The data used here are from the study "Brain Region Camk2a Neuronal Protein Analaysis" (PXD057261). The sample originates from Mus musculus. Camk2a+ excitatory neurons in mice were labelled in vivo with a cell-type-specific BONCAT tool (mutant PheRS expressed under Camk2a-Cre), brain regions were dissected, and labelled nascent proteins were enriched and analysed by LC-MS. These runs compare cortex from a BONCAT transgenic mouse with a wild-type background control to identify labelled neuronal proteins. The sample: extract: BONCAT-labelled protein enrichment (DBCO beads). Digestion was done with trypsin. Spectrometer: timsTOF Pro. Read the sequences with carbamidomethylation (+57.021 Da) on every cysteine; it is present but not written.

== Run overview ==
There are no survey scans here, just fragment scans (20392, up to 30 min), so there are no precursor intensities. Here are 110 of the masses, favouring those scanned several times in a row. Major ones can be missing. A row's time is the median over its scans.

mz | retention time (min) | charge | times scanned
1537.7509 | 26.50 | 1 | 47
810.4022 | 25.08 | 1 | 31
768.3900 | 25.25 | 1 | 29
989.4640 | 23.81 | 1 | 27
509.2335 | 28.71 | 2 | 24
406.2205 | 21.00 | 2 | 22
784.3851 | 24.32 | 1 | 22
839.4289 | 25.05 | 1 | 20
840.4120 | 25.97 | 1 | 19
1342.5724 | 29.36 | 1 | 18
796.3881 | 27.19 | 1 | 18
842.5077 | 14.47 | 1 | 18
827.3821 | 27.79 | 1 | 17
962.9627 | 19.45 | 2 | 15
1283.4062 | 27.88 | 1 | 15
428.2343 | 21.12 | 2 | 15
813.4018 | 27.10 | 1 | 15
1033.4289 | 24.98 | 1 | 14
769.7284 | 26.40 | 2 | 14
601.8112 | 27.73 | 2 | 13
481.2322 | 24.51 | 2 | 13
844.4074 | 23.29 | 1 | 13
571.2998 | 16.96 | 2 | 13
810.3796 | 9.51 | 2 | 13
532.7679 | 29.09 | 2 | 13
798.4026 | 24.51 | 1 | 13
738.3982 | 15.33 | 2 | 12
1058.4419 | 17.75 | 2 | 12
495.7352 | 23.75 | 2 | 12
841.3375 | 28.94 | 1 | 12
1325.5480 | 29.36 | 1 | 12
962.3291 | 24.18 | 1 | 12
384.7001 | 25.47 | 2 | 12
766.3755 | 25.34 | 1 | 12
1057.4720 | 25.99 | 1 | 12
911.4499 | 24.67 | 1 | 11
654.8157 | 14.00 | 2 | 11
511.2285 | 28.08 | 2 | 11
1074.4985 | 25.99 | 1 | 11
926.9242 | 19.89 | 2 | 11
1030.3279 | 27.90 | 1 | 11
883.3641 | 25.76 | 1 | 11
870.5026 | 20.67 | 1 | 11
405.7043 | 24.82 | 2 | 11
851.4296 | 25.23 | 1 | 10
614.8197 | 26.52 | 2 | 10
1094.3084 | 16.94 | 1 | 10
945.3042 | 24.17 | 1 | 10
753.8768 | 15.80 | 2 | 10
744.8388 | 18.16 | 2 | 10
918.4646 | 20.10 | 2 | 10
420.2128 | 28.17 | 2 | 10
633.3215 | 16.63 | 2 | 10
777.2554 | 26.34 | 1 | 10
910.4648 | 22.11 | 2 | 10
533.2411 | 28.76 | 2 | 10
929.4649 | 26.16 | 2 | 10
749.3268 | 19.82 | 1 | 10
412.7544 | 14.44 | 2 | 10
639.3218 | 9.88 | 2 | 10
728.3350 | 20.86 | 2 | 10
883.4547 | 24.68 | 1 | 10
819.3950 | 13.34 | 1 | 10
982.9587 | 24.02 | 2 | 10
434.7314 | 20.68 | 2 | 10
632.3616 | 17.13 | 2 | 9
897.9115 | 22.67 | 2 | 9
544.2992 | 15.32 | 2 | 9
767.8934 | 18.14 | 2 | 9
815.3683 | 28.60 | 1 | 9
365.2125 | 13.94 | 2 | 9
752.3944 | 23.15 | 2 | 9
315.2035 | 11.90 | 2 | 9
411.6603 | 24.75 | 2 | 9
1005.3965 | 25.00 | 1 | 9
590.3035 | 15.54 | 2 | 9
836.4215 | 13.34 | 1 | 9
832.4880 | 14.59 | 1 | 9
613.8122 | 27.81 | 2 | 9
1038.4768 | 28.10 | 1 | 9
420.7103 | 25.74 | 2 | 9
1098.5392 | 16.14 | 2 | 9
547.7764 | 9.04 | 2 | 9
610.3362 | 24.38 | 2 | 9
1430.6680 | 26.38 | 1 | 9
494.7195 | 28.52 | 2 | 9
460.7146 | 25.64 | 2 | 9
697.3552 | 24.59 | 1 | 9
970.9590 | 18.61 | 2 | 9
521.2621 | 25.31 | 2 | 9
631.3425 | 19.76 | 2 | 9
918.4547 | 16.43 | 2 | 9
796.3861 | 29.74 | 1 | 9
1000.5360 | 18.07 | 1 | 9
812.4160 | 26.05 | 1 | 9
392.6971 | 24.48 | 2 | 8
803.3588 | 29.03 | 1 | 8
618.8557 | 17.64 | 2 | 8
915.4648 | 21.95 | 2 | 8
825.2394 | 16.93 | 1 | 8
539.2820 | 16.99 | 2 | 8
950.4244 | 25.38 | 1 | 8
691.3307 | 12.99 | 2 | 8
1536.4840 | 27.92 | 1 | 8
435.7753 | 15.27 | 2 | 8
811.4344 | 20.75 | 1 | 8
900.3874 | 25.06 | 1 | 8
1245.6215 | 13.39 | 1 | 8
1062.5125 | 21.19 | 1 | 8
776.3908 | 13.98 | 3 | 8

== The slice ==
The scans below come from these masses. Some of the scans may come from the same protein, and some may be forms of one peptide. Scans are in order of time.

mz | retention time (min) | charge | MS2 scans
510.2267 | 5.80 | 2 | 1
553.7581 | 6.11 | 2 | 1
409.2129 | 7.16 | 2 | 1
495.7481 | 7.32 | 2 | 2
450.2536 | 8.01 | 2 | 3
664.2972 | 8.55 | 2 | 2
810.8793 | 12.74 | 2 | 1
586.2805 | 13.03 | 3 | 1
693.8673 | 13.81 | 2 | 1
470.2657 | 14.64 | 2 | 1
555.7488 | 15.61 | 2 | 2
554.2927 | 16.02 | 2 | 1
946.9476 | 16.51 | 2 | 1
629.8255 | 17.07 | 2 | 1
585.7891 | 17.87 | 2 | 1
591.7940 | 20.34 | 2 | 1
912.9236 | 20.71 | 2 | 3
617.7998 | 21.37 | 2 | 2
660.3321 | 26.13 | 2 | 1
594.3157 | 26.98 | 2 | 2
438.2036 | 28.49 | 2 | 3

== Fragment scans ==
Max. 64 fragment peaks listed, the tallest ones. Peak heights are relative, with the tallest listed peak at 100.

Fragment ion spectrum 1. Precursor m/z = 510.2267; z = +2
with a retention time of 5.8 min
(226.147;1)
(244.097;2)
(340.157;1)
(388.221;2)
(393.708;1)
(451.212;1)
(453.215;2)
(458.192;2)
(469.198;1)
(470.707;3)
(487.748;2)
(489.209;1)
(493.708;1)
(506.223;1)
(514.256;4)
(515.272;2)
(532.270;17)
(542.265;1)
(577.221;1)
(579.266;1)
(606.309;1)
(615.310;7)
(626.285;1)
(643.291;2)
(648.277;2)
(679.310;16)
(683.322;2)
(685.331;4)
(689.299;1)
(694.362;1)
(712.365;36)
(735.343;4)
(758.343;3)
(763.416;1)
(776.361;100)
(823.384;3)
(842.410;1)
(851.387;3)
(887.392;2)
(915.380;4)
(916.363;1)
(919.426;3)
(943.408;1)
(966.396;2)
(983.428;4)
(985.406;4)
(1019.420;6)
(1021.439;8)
Match: NEPM(ox)GSSGPK
ID confidence: 90%
From: Transmembrane protein 132B (Tmem132b, F7BAB2)
Peak annotations: 388.221 = y4, 532.270 = y6, 679.310 = y7, 340.157 = y7^2+, 776.361 = y8, 244.097 = b2, 514.256 = y6-18, 615.310 = y7-64, 712.365 = y8-64, 758.343 = y8-18, 887.392 = y9-18

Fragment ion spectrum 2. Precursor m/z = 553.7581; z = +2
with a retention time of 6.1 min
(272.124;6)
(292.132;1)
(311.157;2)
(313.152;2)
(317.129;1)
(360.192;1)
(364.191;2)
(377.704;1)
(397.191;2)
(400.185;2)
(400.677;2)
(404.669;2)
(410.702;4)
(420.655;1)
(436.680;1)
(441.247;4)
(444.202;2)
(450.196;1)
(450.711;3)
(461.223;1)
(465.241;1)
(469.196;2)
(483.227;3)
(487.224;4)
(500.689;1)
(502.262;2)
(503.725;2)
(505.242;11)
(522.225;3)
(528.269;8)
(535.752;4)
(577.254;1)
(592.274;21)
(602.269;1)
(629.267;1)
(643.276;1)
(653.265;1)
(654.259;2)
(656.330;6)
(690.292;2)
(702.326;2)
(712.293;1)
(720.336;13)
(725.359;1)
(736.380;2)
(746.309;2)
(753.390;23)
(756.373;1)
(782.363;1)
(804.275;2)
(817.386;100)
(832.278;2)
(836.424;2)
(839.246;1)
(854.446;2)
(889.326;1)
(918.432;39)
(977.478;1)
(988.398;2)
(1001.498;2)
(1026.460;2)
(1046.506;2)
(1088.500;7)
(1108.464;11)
Match: STTPQSPM(ox)GGK
ID confidence: 99%
From: Transmembrane protein 132B (Tmem132b, F7BAB2)
Peak annotations: 505.242 = y5, 592.274 = y6, 720.336 = y7, 817.386 = y8, 918.432 = y9, 441.247 = y5-64, 656.330 = y7-64, 702.326 = y7-18, 753.390 = y8-64, 450.711 = y9-18^2+, 272.124 = b3-18, 782.363 = b8-64, 313.152 = int(PQS)

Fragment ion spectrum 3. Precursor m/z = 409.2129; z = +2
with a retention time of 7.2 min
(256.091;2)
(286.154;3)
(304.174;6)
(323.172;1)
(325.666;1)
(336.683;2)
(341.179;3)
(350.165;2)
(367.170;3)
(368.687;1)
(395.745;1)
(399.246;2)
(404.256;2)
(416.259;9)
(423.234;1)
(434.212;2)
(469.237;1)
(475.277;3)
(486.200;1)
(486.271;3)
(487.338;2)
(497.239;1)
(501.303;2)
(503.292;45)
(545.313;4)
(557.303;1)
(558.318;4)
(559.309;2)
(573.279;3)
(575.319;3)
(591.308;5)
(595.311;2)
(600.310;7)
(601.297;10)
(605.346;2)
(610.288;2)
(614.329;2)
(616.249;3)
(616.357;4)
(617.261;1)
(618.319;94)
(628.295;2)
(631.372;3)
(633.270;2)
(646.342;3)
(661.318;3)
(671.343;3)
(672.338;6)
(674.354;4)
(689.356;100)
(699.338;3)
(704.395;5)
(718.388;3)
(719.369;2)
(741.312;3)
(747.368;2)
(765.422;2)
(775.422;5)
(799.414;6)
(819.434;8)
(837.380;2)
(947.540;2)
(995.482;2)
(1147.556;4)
Match: GAADSLQR
ID confidence: 99%
From: Transmembrane protein 132B (Tmem132b, F7BAB2)
Peak annotations: 416.259 = y3, 503.292 = y4, 618.319 = y5, 689.356 = y6, 286.154 = y2-17, 486.271 = y4-17, 600.310 = y5-18, 601.297 = y5-17, 671.343 = y6-18, 672.338 = y6-17, 497.239 = b6-18

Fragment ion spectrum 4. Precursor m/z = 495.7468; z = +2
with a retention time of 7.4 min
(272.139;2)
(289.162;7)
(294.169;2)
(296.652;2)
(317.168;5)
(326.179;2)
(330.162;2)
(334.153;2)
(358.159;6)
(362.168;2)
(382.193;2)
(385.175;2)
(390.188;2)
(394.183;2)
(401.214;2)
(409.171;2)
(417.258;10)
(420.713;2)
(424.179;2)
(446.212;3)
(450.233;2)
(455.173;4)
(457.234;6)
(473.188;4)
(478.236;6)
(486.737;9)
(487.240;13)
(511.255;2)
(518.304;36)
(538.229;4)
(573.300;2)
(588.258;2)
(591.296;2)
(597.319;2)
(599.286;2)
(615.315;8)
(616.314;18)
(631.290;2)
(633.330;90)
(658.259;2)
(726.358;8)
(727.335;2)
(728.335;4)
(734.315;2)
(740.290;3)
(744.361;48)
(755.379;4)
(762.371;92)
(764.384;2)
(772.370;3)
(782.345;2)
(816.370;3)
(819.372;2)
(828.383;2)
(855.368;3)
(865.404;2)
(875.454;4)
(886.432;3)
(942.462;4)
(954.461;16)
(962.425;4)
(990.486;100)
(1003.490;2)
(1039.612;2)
Match: (fo)-SLEDTKNR
ID confidence: 90%
From: Keratin, type I cytoskeletal 9 (KRT9, P35527, Homo sapiens) (or a close relative), a common contaminant
Peak annotations: 289.162 = y2, 417.258 = y3, 518.304 = y4, 633.330 = y5, 317.168 = y5^2+, 762.371 = y6, 875.454 = y7, 358.159 = b3, 473.188 = b4, 816.370 = b7, 615.315 = y5-18, 744.361 = y6-18, 455.173 = b4-18, 330.162 = a3, 486.737 = prec-18^2+, 990.486 = prec

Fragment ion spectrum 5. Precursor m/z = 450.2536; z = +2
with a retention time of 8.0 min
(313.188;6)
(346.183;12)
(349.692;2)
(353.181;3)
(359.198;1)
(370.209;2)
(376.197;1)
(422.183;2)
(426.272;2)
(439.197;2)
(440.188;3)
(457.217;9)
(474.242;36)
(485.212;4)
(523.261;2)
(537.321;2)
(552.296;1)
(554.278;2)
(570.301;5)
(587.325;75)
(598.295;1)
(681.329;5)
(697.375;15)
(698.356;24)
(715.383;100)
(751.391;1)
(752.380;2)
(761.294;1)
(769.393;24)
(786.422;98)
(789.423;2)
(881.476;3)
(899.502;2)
Match: IAQLQNGR
ID confidence: 99%
From: Transmembrane protein 132B (Tmem132b, F7BAB2)
Peak annotations: 346.183 = y3, 474.242 = y4, 587.325 = y5, 715.383 = y6, 786.422 = y7, 313.188 = b3, 426.272 = b4, 457.217 = y4-17, 570.301 = y5-17, 698.356 = y6-17, 769.393 = y7-17, 899.502 = prec, 370.209 = int(QLQ)

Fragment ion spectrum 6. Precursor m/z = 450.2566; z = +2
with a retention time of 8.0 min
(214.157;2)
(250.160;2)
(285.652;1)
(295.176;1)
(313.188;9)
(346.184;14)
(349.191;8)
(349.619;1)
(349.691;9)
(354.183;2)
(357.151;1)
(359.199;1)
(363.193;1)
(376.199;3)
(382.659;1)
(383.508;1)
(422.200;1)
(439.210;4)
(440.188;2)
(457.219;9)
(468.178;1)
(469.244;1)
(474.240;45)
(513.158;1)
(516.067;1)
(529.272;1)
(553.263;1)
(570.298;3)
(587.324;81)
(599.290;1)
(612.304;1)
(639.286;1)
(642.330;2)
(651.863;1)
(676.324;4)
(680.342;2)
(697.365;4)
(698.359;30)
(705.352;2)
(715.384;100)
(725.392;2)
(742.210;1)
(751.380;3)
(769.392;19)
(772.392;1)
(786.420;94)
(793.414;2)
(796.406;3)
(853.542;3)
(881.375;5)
Same precursor as scan 5 and at about the same time. Recurring here: scan 5's b3, y3, y4, y5, y6 and y7.
Match: IAQLQNGR
ID confidence: 99%
From: Transmembrane protein 132B (Tmem132b, F7BAB2)
Peak annotations: 346.184 = y3, 474.240 = y4, 587.324 = y5, 715.384 = y6, 786.420 = y7, 313.188 = b3, 725.392 = b7, 457.219 = y4-17, 570.298 = y5-17, 285.652 = y5-17^2+, 698.359 = y6-17, 769.392 = y7-17, 295.176 = b3-18

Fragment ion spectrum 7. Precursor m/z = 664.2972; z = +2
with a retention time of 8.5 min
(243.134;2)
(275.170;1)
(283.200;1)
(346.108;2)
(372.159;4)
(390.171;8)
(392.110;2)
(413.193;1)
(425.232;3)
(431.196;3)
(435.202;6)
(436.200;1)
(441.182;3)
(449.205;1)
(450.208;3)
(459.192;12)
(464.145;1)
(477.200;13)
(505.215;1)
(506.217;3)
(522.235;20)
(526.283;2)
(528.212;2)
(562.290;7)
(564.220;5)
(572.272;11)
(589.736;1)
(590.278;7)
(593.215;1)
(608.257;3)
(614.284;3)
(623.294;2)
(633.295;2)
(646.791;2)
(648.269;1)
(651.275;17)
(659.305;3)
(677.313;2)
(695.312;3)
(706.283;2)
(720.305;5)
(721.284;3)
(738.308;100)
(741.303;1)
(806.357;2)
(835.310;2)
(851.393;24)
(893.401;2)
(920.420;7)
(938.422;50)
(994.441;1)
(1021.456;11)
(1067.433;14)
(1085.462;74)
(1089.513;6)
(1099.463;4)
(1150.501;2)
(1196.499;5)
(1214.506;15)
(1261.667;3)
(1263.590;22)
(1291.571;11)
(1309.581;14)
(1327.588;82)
Match: LEM(ox)SISESCQK
ID confidence: 99%
From: Transmembrane protein 132B (Tmem132b, F7BAB2)
Peak annotations: 275.170 = y2, 435.202 = y3, 522.235 = y4, 651.275 = y5, 738.308 = y6, 851.393 = y7, 938.422 = y8, 1085.462 = y9, 1214.506 = y10, 243.134 = b2, 390.171 = b3, 477.200 = b4, 590.278 = b5, 677.313 = b6, 806.357 = b7, 893.401 = b8, 505.215 = y4-17, 720.305 = y6-18, 721.284 = y6-17, 920.420 = y8-18, 1021.456 = y9-64, 1067.433 = y9-18, 1150.501 = y10-64, 1196.499 = y10-18, 372.159 = b3-18, 459.192 = b4-18, 526.283 = b5-64, 572.272 = b5-18, 659.305 = b6-18, 449.205 = a4, 562.290 = a5, 1327.588 = prec, 464.145 = int(SESC)

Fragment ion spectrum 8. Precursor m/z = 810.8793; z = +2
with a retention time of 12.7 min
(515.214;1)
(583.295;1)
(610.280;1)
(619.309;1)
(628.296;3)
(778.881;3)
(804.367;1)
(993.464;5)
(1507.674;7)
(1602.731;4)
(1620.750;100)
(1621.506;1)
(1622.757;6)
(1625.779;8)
Match: LPESSNPGDLTM(ox)TSR
ID confidence: 60%
Not ruled out: another sequence or form (40%)
From: Transmembrane protein 132B (Tmem132b, F7BAB2), if the peptide is right
Peak annotations: 993.464 = y9, 1507.674 = y14, 628.296 = b6, 610.280 = b6-18, 778.881 = prec-64^2+, 1620.750 = prec

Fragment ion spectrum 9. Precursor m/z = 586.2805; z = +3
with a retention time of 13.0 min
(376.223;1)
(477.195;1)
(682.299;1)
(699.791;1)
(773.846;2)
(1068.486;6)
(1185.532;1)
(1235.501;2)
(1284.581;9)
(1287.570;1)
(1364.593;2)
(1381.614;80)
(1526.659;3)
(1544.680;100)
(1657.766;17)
Match: VIYPTDSRGEFCGQK
ID confidence: 90%
From: Choline transporter-like protein 2 (Slc44a2, Q8BY89)
Peak annotations: 1068.486 = y9, 1381.614 = y12, 1544.680 = y13, 1657.766 = y14, 376.223 = b3, 1364.593 = y12-17, 682.299 = y12-18^2+, 1526.659 = y13-18, 477.195 = int(YPTD)

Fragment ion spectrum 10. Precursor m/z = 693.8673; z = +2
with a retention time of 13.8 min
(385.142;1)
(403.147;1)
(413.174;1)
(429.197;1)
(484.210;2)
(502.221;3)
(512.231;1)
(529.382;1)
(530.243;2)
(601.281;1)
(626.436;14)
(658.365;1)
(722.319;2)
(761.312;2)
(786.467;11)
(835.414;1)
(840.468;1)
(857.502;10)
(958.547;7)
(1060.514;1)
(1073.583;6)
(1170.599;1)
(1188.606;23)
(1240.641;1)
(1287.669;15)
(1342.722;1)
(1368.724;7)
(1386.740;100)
Match: VVDDTACPLLRK
ID confidence: 90%
From: Choline transporter-like protein 2 (Slc44a2, Q8BY89)
Peak annotations: 529.382 = y4, 626.436 = y5, 786.467 = y6, 857.502 = y7, 958.547 = y8, 1073.583 = y9, 1188.606 = y10, 1287.669 = y11, 429.197 = b4, 530.243 = b5, 601.281 = b6, 761.312 = b7, 1240.641 = b11, 840.468 = y7-17, 1170.599 = y10-18, 512.231 = b5-18, 1386.740 = prec, 403.147 = int(DDTA)

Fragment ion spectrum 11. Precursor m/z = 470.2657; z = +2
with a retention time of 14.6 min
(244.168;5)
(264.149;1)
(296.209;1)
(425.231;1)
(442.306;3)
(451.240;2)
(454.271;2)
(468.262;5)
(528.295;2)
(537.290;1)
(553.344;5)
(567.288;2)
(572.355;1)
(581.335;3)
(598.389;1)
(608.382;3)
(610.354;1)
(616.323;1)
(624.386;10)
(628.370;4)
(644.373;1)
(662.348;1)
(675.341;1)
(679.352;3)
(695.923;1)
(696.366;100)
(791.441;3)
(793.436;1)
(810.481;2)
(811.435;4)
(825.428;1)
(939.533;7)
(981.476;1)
Match: (pyro)-QSLRLDPK
ID confidence: 90%
From: Very-long-chain enoyl-CoA reductase (Tecr, Q9CY27)
Peak annotations: 244.168 = y2, 628.370 = y5, 468.262 = b4, 581.335 = b5, 696.366 = b6, 793.436 = b7, 454.271 = y4-18, 810.481 = y7-18, 679.352 = b6-17, 553.344 = a5, 939.533 = prec

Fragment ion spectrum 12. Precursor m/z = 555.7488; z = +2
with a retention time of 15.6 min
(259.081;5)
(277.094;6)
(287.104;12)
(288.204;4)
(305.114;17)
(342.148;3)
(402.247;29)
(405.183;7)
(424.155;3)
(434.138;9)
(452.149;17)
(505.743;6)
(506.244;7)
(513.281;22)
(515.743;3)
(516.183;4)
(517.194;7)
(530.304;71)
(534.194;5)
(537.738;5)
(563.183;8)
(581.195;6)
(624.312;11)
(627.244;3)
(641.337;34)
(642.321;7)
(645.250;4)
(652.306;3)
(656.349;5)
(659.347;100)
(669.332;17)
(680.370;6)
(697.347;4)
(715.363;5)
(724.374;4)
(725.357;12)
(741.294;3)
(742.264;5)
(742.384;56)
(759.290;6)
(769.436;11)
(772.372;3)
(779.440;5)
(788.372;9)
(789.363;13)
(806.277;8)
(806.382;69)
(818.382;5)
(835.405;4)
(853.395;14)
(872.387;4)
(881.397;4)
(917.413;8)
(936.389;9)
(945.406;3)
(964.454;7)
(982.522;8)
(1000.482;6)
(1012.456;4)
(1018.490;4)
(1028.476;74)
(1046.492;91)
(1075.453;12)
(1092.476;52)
Match: (fo)-FEM(ox)EQNLR
ID confidence: 80%
Not ruled out: another sequence or form (20%)
From: Keratin, type I cytoskeletal 9 (KRT9, P35527, Homo sapiens) (or a close relative), a common contaminant, if the peptide is right
Peak annotations: 288.204 = y2, 402.247 = y3, 530.304 = y4, 659.347 = y5, 806.382 = y6, 305.114 = b2, 452.149 = b3, 581.195 = b4, 936.389 = b7, 513.281 = y4-17, 641.337 = y5-18, 642.321 = y5-17, 742.384 = y6-64, 788.372 = y6-18, 789.363 = y6-17, 917.413 = y7-18, 287.104 = b2-18, 434.138 = b3-18, 517.194 = b4-64, 563.183 = b4-18, 645.250 = b5-64, 806.277 = b6-17, 424.155 = a3

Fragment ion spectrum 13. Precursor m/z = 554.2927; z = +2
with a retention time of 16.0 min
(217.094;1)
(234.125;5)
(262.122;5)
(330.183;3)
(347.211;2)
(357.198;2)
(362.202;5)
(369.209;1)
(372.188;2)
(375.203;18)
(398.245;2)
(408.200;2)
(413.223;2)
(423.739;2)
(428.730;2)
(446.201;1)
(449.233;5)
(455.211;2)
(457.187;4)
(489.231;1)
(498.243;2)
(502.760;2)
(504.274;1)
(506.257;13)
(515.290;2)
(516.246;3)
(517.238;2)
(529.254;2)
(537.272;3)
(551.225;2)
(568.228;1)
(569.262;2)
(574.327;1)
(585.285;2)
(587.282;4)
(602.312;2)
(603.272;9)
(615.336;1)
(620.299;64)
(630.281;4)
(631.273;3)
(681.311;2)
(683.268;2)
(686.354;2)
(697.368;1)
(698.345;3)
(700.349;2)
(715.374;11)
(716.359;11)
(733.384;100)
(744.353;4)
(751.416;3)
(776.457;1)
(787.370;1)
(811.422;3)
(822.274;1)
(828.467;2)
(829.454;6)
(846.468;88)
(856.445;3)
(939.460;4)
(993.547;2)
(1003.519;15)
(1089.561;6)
Match: NFLLNGSSQK
ID confidence: 99%
From: Transmembrane protein 132B (Tmem132b, F7BAB2)
Peak annotations: 362.202 = y3, 449.233 = y4, 506.257 = y5, 620.299 = y6, 733.384 = y7, 846.468 = y8, 423.739 = y8^2+, 993.547 = y9, 262.122 = b2, 375.203 = b3, 489.231 = y5-17, 603.272 = y6-17, 715.374 = y7-18, 716.359 = y7-17, 828.467 = y8-18, 829.454 = y8-17, 357.198 = b3-18, 234.125 = a2, 347.211 = a3, 372.188 = int(LNGS)

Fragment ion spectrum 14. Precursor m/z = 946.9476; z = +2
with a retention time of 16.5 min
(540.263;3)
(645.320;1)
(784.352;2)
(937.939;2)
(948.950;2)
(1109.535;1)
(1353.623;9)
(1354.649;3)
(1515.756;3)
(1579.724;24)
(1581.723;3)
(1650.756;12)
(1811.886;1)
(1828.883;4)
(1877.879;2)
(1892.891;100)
Match: LEAPEPM(ox)PSYAQM(ox)LQR
ID confidence: 90%
From: Ceramide synthase 1 (Cers1, P27545)
Peak annotations: 1109.535 = y9, 1353.623 = y11, 1579.724 = y13, 1650.756 = y14, 540.263 = b5, 784.352 = b7, 937.939 = prec-18^2+, 1892.891 = prec

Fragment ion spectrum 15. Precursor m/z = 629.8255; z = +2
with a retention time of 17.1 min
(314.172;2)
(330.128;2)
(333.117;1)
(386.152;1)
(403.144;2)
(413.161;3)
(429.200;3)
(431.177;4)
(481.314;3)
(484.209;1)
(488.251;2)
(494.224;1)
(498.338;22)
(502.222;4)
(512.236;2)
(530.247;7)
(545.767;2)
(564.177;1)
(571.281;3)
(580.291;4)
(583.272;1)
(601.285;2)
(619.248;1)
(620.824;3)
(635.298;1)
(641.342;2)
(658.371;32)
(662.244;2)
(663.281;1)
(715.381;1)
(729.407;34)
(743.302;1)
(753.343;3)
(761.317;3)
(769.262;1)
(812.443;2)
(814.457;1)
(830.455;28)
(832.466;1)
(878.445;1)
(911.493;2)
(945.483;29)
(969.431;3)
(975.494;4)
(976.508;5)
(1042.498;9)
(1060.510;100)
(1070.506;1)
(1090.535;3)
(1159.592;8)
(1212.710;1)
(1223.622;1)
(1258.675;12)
Against scan 10, the neutral mass is about 128.08 Da lighter. Recurring here: scan 10's b4, b5, b6 and b7. Moved by the same mass: scan 10's y6 to 658.371 (y5 here), y7 to 729.407 (y6 here), y8 to 830.455 (y7 here), y9 to 945.483 (y8 here), y10 to 1060.510 (y9 here).
Match: VVDDTACPLLR
ID confidence: 99%
From: Choline transporter-like protein 2 (Slc44a2, Q8BY89)
Peak annotations: 498.338 = y4, 658.371 = y5, 729.407 = y6, 830.455 = y7, 945.483 = y8, 1060.510 = y9, 1159.592 = y10, 580.291 = y10^2+, 314.172 = b3, 429.200 = b4, 530.247 = b5, 601.285 = b6, 761.317 = b7, 481.314 = y4-17, 641.342 = y5-17, 812.443 = y7-18, 1042.498 = y9-18, 571.281 = y10-18^2+, 512.236 = b5-18, 583.272 = b6-18, 743.302 = b7-18, 620.824 = prec-18^2+, 330.128 = int(VDD), 403.144 = int(DDTA), 431.177 = int(VDDT)

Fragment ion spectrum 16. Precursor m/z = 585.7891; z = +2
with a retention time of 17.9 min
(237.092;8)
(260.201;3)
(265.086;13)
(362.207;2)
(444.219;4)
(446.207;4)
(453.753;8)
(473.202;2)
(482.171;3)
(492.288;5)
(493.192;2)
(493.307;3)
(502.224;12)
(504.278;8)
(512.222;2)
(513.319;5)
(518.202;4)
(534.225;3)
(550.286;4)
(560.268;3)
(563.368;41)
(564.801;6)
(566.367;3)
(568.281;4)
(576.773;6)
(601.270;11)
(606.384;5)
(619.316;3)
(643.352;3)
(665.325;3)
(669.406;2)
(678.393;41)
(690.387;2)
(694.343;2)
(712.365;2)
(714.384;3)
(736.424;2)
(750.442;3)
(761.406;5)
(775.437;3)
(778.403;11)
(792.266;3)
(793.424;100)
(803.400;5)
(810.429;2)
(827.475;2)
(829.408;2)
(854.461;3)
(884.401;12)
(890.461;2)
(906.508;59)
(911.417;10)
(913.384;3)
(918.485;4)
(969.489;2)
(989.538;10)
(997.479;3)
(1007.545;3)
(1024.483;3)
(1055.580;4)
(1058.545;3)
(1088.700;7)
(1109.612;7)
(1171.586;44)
Match: M(diox)TLDDFRIK
ID confidence: 90%
From: Keratin, type I cytoskeletal 9 (KRT9, P35527, Homo sapiens) (or a close relative), a common contaminant
Peak annotations: 260.201 = y2, 563.368 = y4, 678.393 = y5, 793.424 = y6, 906.508 = y7, 453.753 = y7^2+, 1007.545 = y8, 504.278 = y8^2+, 265.086 = b2, 493.192 = b4, 1024.483 = b8, 989.538 = y8-18, 237.092 = a2

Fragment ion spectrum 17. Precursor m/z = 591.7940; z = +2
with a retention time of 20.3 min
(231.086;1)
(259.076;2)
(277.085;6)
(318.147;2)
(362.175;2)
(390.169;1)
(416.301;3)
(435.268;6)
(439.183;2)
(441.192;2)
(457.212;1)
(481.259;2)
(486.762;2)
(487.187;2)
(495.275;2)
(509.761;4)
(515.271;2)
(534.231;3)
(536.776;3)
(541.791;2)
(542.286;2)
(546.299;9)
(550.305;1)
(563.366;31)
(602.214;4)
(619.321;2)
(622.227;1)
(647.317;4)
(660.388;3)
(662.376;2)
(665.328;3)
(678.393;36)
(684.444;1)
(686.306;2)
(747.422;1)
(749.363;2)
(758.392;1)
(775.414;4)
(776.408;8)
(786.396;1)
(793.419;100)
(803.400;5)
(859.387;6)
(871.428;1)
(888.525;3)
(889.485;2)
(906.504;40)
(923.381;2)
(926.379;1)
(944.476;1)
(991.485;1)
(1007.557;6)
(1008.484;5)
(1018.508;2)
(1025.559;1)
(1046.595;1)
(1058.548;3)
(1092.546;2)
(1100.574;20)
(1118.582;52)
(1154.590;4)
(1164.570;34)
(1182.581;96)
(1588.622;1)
Relative to scan 16, the neutral mass is about 12.01 Da heavier. Shared peaks include scan 16's y4, y5, y6, y7 and y8.
Match: (fo)-M(ox)TLDDFRIK
ID confidence: 85%
Not ruled out: another sequence or form (15%)
From: Keratin, type I cytoskeletal 9 (KRT9, P35527, Homo sapiens) (or a close relative), a common contaminant
Peak annotations: 416.301 = y3, 563.366 = y4, 678.393 = y5, 793.419 = y6, 906.504 = y7, 1007.557 = y8, 277.085 = b2, 390.169 = b3, 660.388 = y5-18, 775.414 = y6-18, 889.485 = y7-17, 495.275 = y8-18^2+, 259.076 = b2-18, 487.187 = b4-18, 602.214 = b5-18, 362.175 = a3, 1182.581 = prec, 534.231 = int(DDFR)

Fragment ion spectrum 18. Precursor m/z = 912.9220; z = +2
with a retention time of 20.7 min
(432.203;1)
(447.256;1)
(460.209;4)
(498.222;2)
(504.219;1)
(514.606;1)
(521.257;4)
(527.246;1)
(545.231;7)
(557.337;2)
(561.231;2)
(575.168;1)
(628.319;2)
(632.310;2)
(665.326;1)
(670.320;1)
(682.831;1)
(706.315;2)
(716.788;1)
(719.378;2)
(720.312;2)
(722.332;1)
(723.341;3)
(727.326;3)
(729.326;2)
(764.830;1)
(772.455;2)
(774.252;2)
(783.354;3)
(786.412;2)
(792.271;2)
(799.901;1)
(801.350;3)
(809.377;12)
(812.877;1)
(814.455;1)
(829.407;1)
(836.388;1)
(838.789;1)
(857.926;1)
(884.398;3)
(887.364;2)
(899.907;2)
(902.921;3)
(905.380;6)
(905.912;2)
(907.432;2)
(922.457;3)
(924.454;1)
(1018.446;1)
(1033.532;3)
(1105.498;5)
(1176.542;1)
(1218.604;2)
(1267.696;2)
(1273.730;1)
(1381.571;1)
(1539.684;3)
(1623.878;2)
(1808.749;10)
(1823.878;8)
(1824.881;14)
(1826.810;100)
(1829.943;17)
Match: unassigned

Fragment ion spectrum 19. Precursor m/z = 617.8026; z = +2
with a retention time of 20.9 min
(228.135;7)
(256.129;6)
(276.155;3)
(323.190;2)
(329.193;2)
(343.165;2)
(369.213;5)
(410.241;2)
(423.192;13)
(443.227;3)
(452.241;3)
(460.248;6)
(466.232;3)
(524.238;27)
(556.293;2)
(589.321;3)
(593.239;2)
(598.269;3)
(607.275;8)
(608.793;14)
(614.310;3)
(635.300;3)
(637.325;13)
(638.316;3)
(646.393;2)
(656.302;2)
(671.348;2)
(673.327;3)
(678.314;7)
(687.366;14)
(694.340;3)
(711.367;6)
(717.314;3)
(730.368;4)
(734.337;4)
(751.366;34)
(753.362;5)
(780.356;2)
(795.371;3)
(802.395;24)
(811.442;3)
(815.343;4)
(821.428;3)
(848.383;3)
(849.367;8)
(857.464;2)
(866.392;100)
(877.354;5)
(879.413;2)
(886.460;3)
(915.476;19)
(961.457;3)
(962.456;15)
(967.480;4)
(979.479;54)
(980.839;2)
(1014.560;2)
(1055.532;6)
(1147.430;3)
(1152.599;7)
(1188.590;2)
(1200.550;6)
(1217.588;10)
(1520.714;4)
Match: (fo)-QVLDNLTM(ox)EK
ID confidence: 85%
Not ruled out: another sequence or form (15%)
From: Keratin, type I cytoskeletal 9 (KRT9, P35527, Homo sapiens) (or a close relative), a common contaminant
Peak annotations: 276.155 = y2, 423.192 = y3, 524.238 = y4, 637.325 = y5, 751.366 = y6, 866.392 = y7, 979.479 = y8, 256.129 = b2, 369.213 = b3, 711.367 = b6, 687.366 = y6-64, 734.337 = y6-17, 802.395 = y7-64, 848.383 = y7-18, 849.367 = y7-17, 915.476 = y8-64, 961.457 = y8-18, 962.456 = y8-17, 466.232 = b4-18, 694.340 = b6-17, 228.135 = a2, 608.793 = prec-18^2+

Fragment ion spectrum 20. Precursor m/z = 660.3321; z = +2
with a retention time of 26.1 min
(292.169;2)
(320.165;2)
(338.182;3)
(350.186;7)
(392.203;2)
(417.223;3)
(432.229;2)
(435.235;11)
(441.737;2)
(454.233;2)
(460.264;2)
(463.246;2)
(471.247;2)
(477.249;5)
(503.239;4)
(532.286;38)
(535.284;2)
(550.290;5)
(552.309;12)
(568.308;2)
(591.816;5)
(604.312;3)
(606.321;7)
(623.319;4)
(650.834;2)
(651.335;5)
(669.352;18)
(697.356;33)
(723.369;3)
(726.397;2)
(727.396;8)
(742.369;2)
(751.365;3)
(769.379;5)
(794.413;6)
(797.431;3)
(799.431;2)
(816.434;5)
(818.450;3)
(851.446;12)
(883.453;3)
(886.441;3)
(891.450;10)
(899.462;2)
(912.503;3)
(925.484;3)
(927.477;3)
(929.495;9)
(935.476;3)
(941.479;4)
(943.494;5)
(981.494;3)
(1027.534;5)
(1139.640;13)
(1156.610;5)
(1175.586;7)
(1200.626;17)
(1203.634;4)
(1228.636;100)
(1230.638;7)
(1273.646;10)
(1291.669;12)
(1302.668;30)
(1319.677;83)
Match: not identified

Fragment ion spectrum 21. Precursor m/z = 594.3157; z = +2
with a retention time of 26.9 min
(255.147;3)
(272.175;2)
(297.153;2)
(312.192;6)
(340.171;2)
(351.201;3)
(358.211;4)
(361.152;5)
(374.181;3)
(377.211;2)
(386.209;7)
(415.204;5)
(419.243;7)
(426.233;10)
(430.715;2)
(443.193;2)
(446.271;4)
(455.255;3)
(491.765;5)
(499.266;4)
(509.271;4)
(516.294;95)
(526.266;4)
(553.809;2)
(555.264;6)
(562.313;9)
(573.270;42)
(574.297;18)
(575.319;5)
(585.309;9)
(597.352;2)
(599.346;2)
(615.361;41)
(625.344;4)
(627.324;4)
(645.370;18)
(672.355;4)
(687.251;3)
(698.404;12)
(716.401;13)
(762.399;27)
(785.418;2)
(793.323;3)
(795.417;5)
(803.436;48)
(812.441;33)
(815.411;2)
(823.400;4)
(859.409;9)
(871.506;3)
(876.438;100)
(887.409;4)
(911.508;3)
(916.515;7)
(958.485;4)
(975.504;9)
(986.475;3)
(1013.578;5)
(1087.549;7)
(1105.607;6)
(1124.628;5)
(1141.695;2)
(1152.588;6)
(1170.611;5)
Match: no peptide assigned

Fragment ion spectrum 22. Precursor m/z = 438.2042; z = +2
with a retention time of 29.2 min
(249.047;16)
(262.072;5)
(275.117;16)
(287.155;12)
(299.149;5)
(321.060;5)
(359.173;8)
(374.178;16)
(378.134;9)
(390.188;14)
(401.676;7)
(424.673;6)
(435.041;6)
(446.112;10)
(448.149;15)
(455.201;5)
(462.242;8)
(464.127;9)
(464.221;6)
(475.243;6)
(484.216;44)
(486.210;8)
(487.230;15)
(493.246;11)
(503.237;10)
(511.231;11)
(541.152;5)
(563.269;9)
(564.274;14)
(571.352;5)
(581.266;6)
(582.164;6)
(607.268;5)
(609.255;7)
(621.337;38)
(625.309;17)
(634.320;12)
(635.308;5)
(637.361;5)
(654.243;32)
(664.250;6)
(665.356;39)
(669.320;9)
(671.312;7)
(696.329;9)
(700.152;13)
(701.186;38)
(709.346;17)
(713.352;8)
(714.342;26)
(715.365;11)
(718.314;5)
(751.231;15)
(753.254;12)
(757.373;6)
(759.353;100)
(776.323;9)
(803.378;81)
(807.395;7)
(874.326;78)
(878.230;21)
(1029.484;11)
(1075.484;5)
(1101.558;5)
Match: unidentified

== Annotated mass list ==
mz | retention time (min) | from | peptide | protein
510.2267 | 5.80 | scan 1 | NEPM(ox)GSSGPK | Tmem132b
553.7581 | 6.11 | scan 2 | STTPQSPM(ox)GGK | Tmem132b
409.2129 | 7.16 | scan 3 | GAADSLQR | Tmem132b
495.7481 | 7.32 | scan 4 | (fo)-SLEDTKNR | KRT9 of Homo sapiens (or a close relative), a contaminant
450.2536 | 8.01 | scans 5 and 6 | IAQLQNGR | Tmem132b
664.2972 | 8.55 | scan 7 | LEM(ox)SISESCQK | Tmem132b
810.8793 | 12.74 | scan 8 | LPESSNPGDLTM(ox)TSR (uncertain) | Tmem132b, if the peptide is right
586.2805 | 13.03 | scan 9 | VIYPTDSRGEFCGQK | Slc44a2
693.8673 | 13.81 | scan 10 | VVDDTACPLLRK | Slc44a2
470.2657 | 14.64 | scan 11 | (pyro)-QSLRLDPK | Tecr
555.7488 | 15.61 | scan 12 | (fo)-FEM(ox)EQNLR (uncertain) | KRT9 of Homo sapiens (or a close relative), a contaminant, if the peptide is right
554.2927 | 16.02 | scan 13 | NFLLNGSSQK | Tmem132b
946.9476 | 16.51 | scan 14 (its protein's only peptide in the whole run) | LEAPEPM(ox)PSYAQM(ox)LQR | Cers1 (rests on one peptide)
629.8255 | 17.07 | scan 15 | VVDDTACPLLR | Slc44a2
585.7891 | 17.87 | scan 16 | M(diox)TLDDFRIK | KRT9 of Homo sapiens (or a close relative), a contaminant
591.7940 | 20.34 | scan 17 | (fo)-M(ox)TLDDFRIK | KRT9 of Homo sapiens (or a close relative), a contaminant
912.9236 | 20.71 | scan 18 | unknown | -
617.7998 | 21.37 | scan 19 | (fo)-QVLDNLTM(ox)EK | KRT9 of Homo sapiens (or a close relative), a contaminant
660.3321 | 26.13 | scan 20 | unknown | -
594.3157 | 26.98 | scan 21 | unknown | -
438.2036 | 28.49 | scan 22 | unknown | -

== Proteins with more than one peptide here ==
- Scans 1, 2, 3, 5, 6, 7 and 13: 6 peptides of Transmembrane protein 132B (Tmem132b, F7BAB2). These scans cover residues 26-33, 616-623, 764-774, 850-860, 982-991 and 1011-1020 of its 1078 residues. Scan 8 may belong here too.
- Scans 4, 16, 17 and 19: 3 peptides of Keratin, type I cytoskeletal 9 (KRT9, P35527, Homo sapiens), a common contaminant. These scans cover residues 234-242, 262-271 and 397-404 of its 623 residues. Scan 12 may belong here too.
- Scans 9, 10 and 15: 3 peptides of Choline transporter-like protein 2 (Slc44a2, Q8BY89). These scans cover residues 63-77 and 395-406 of its 706 residues.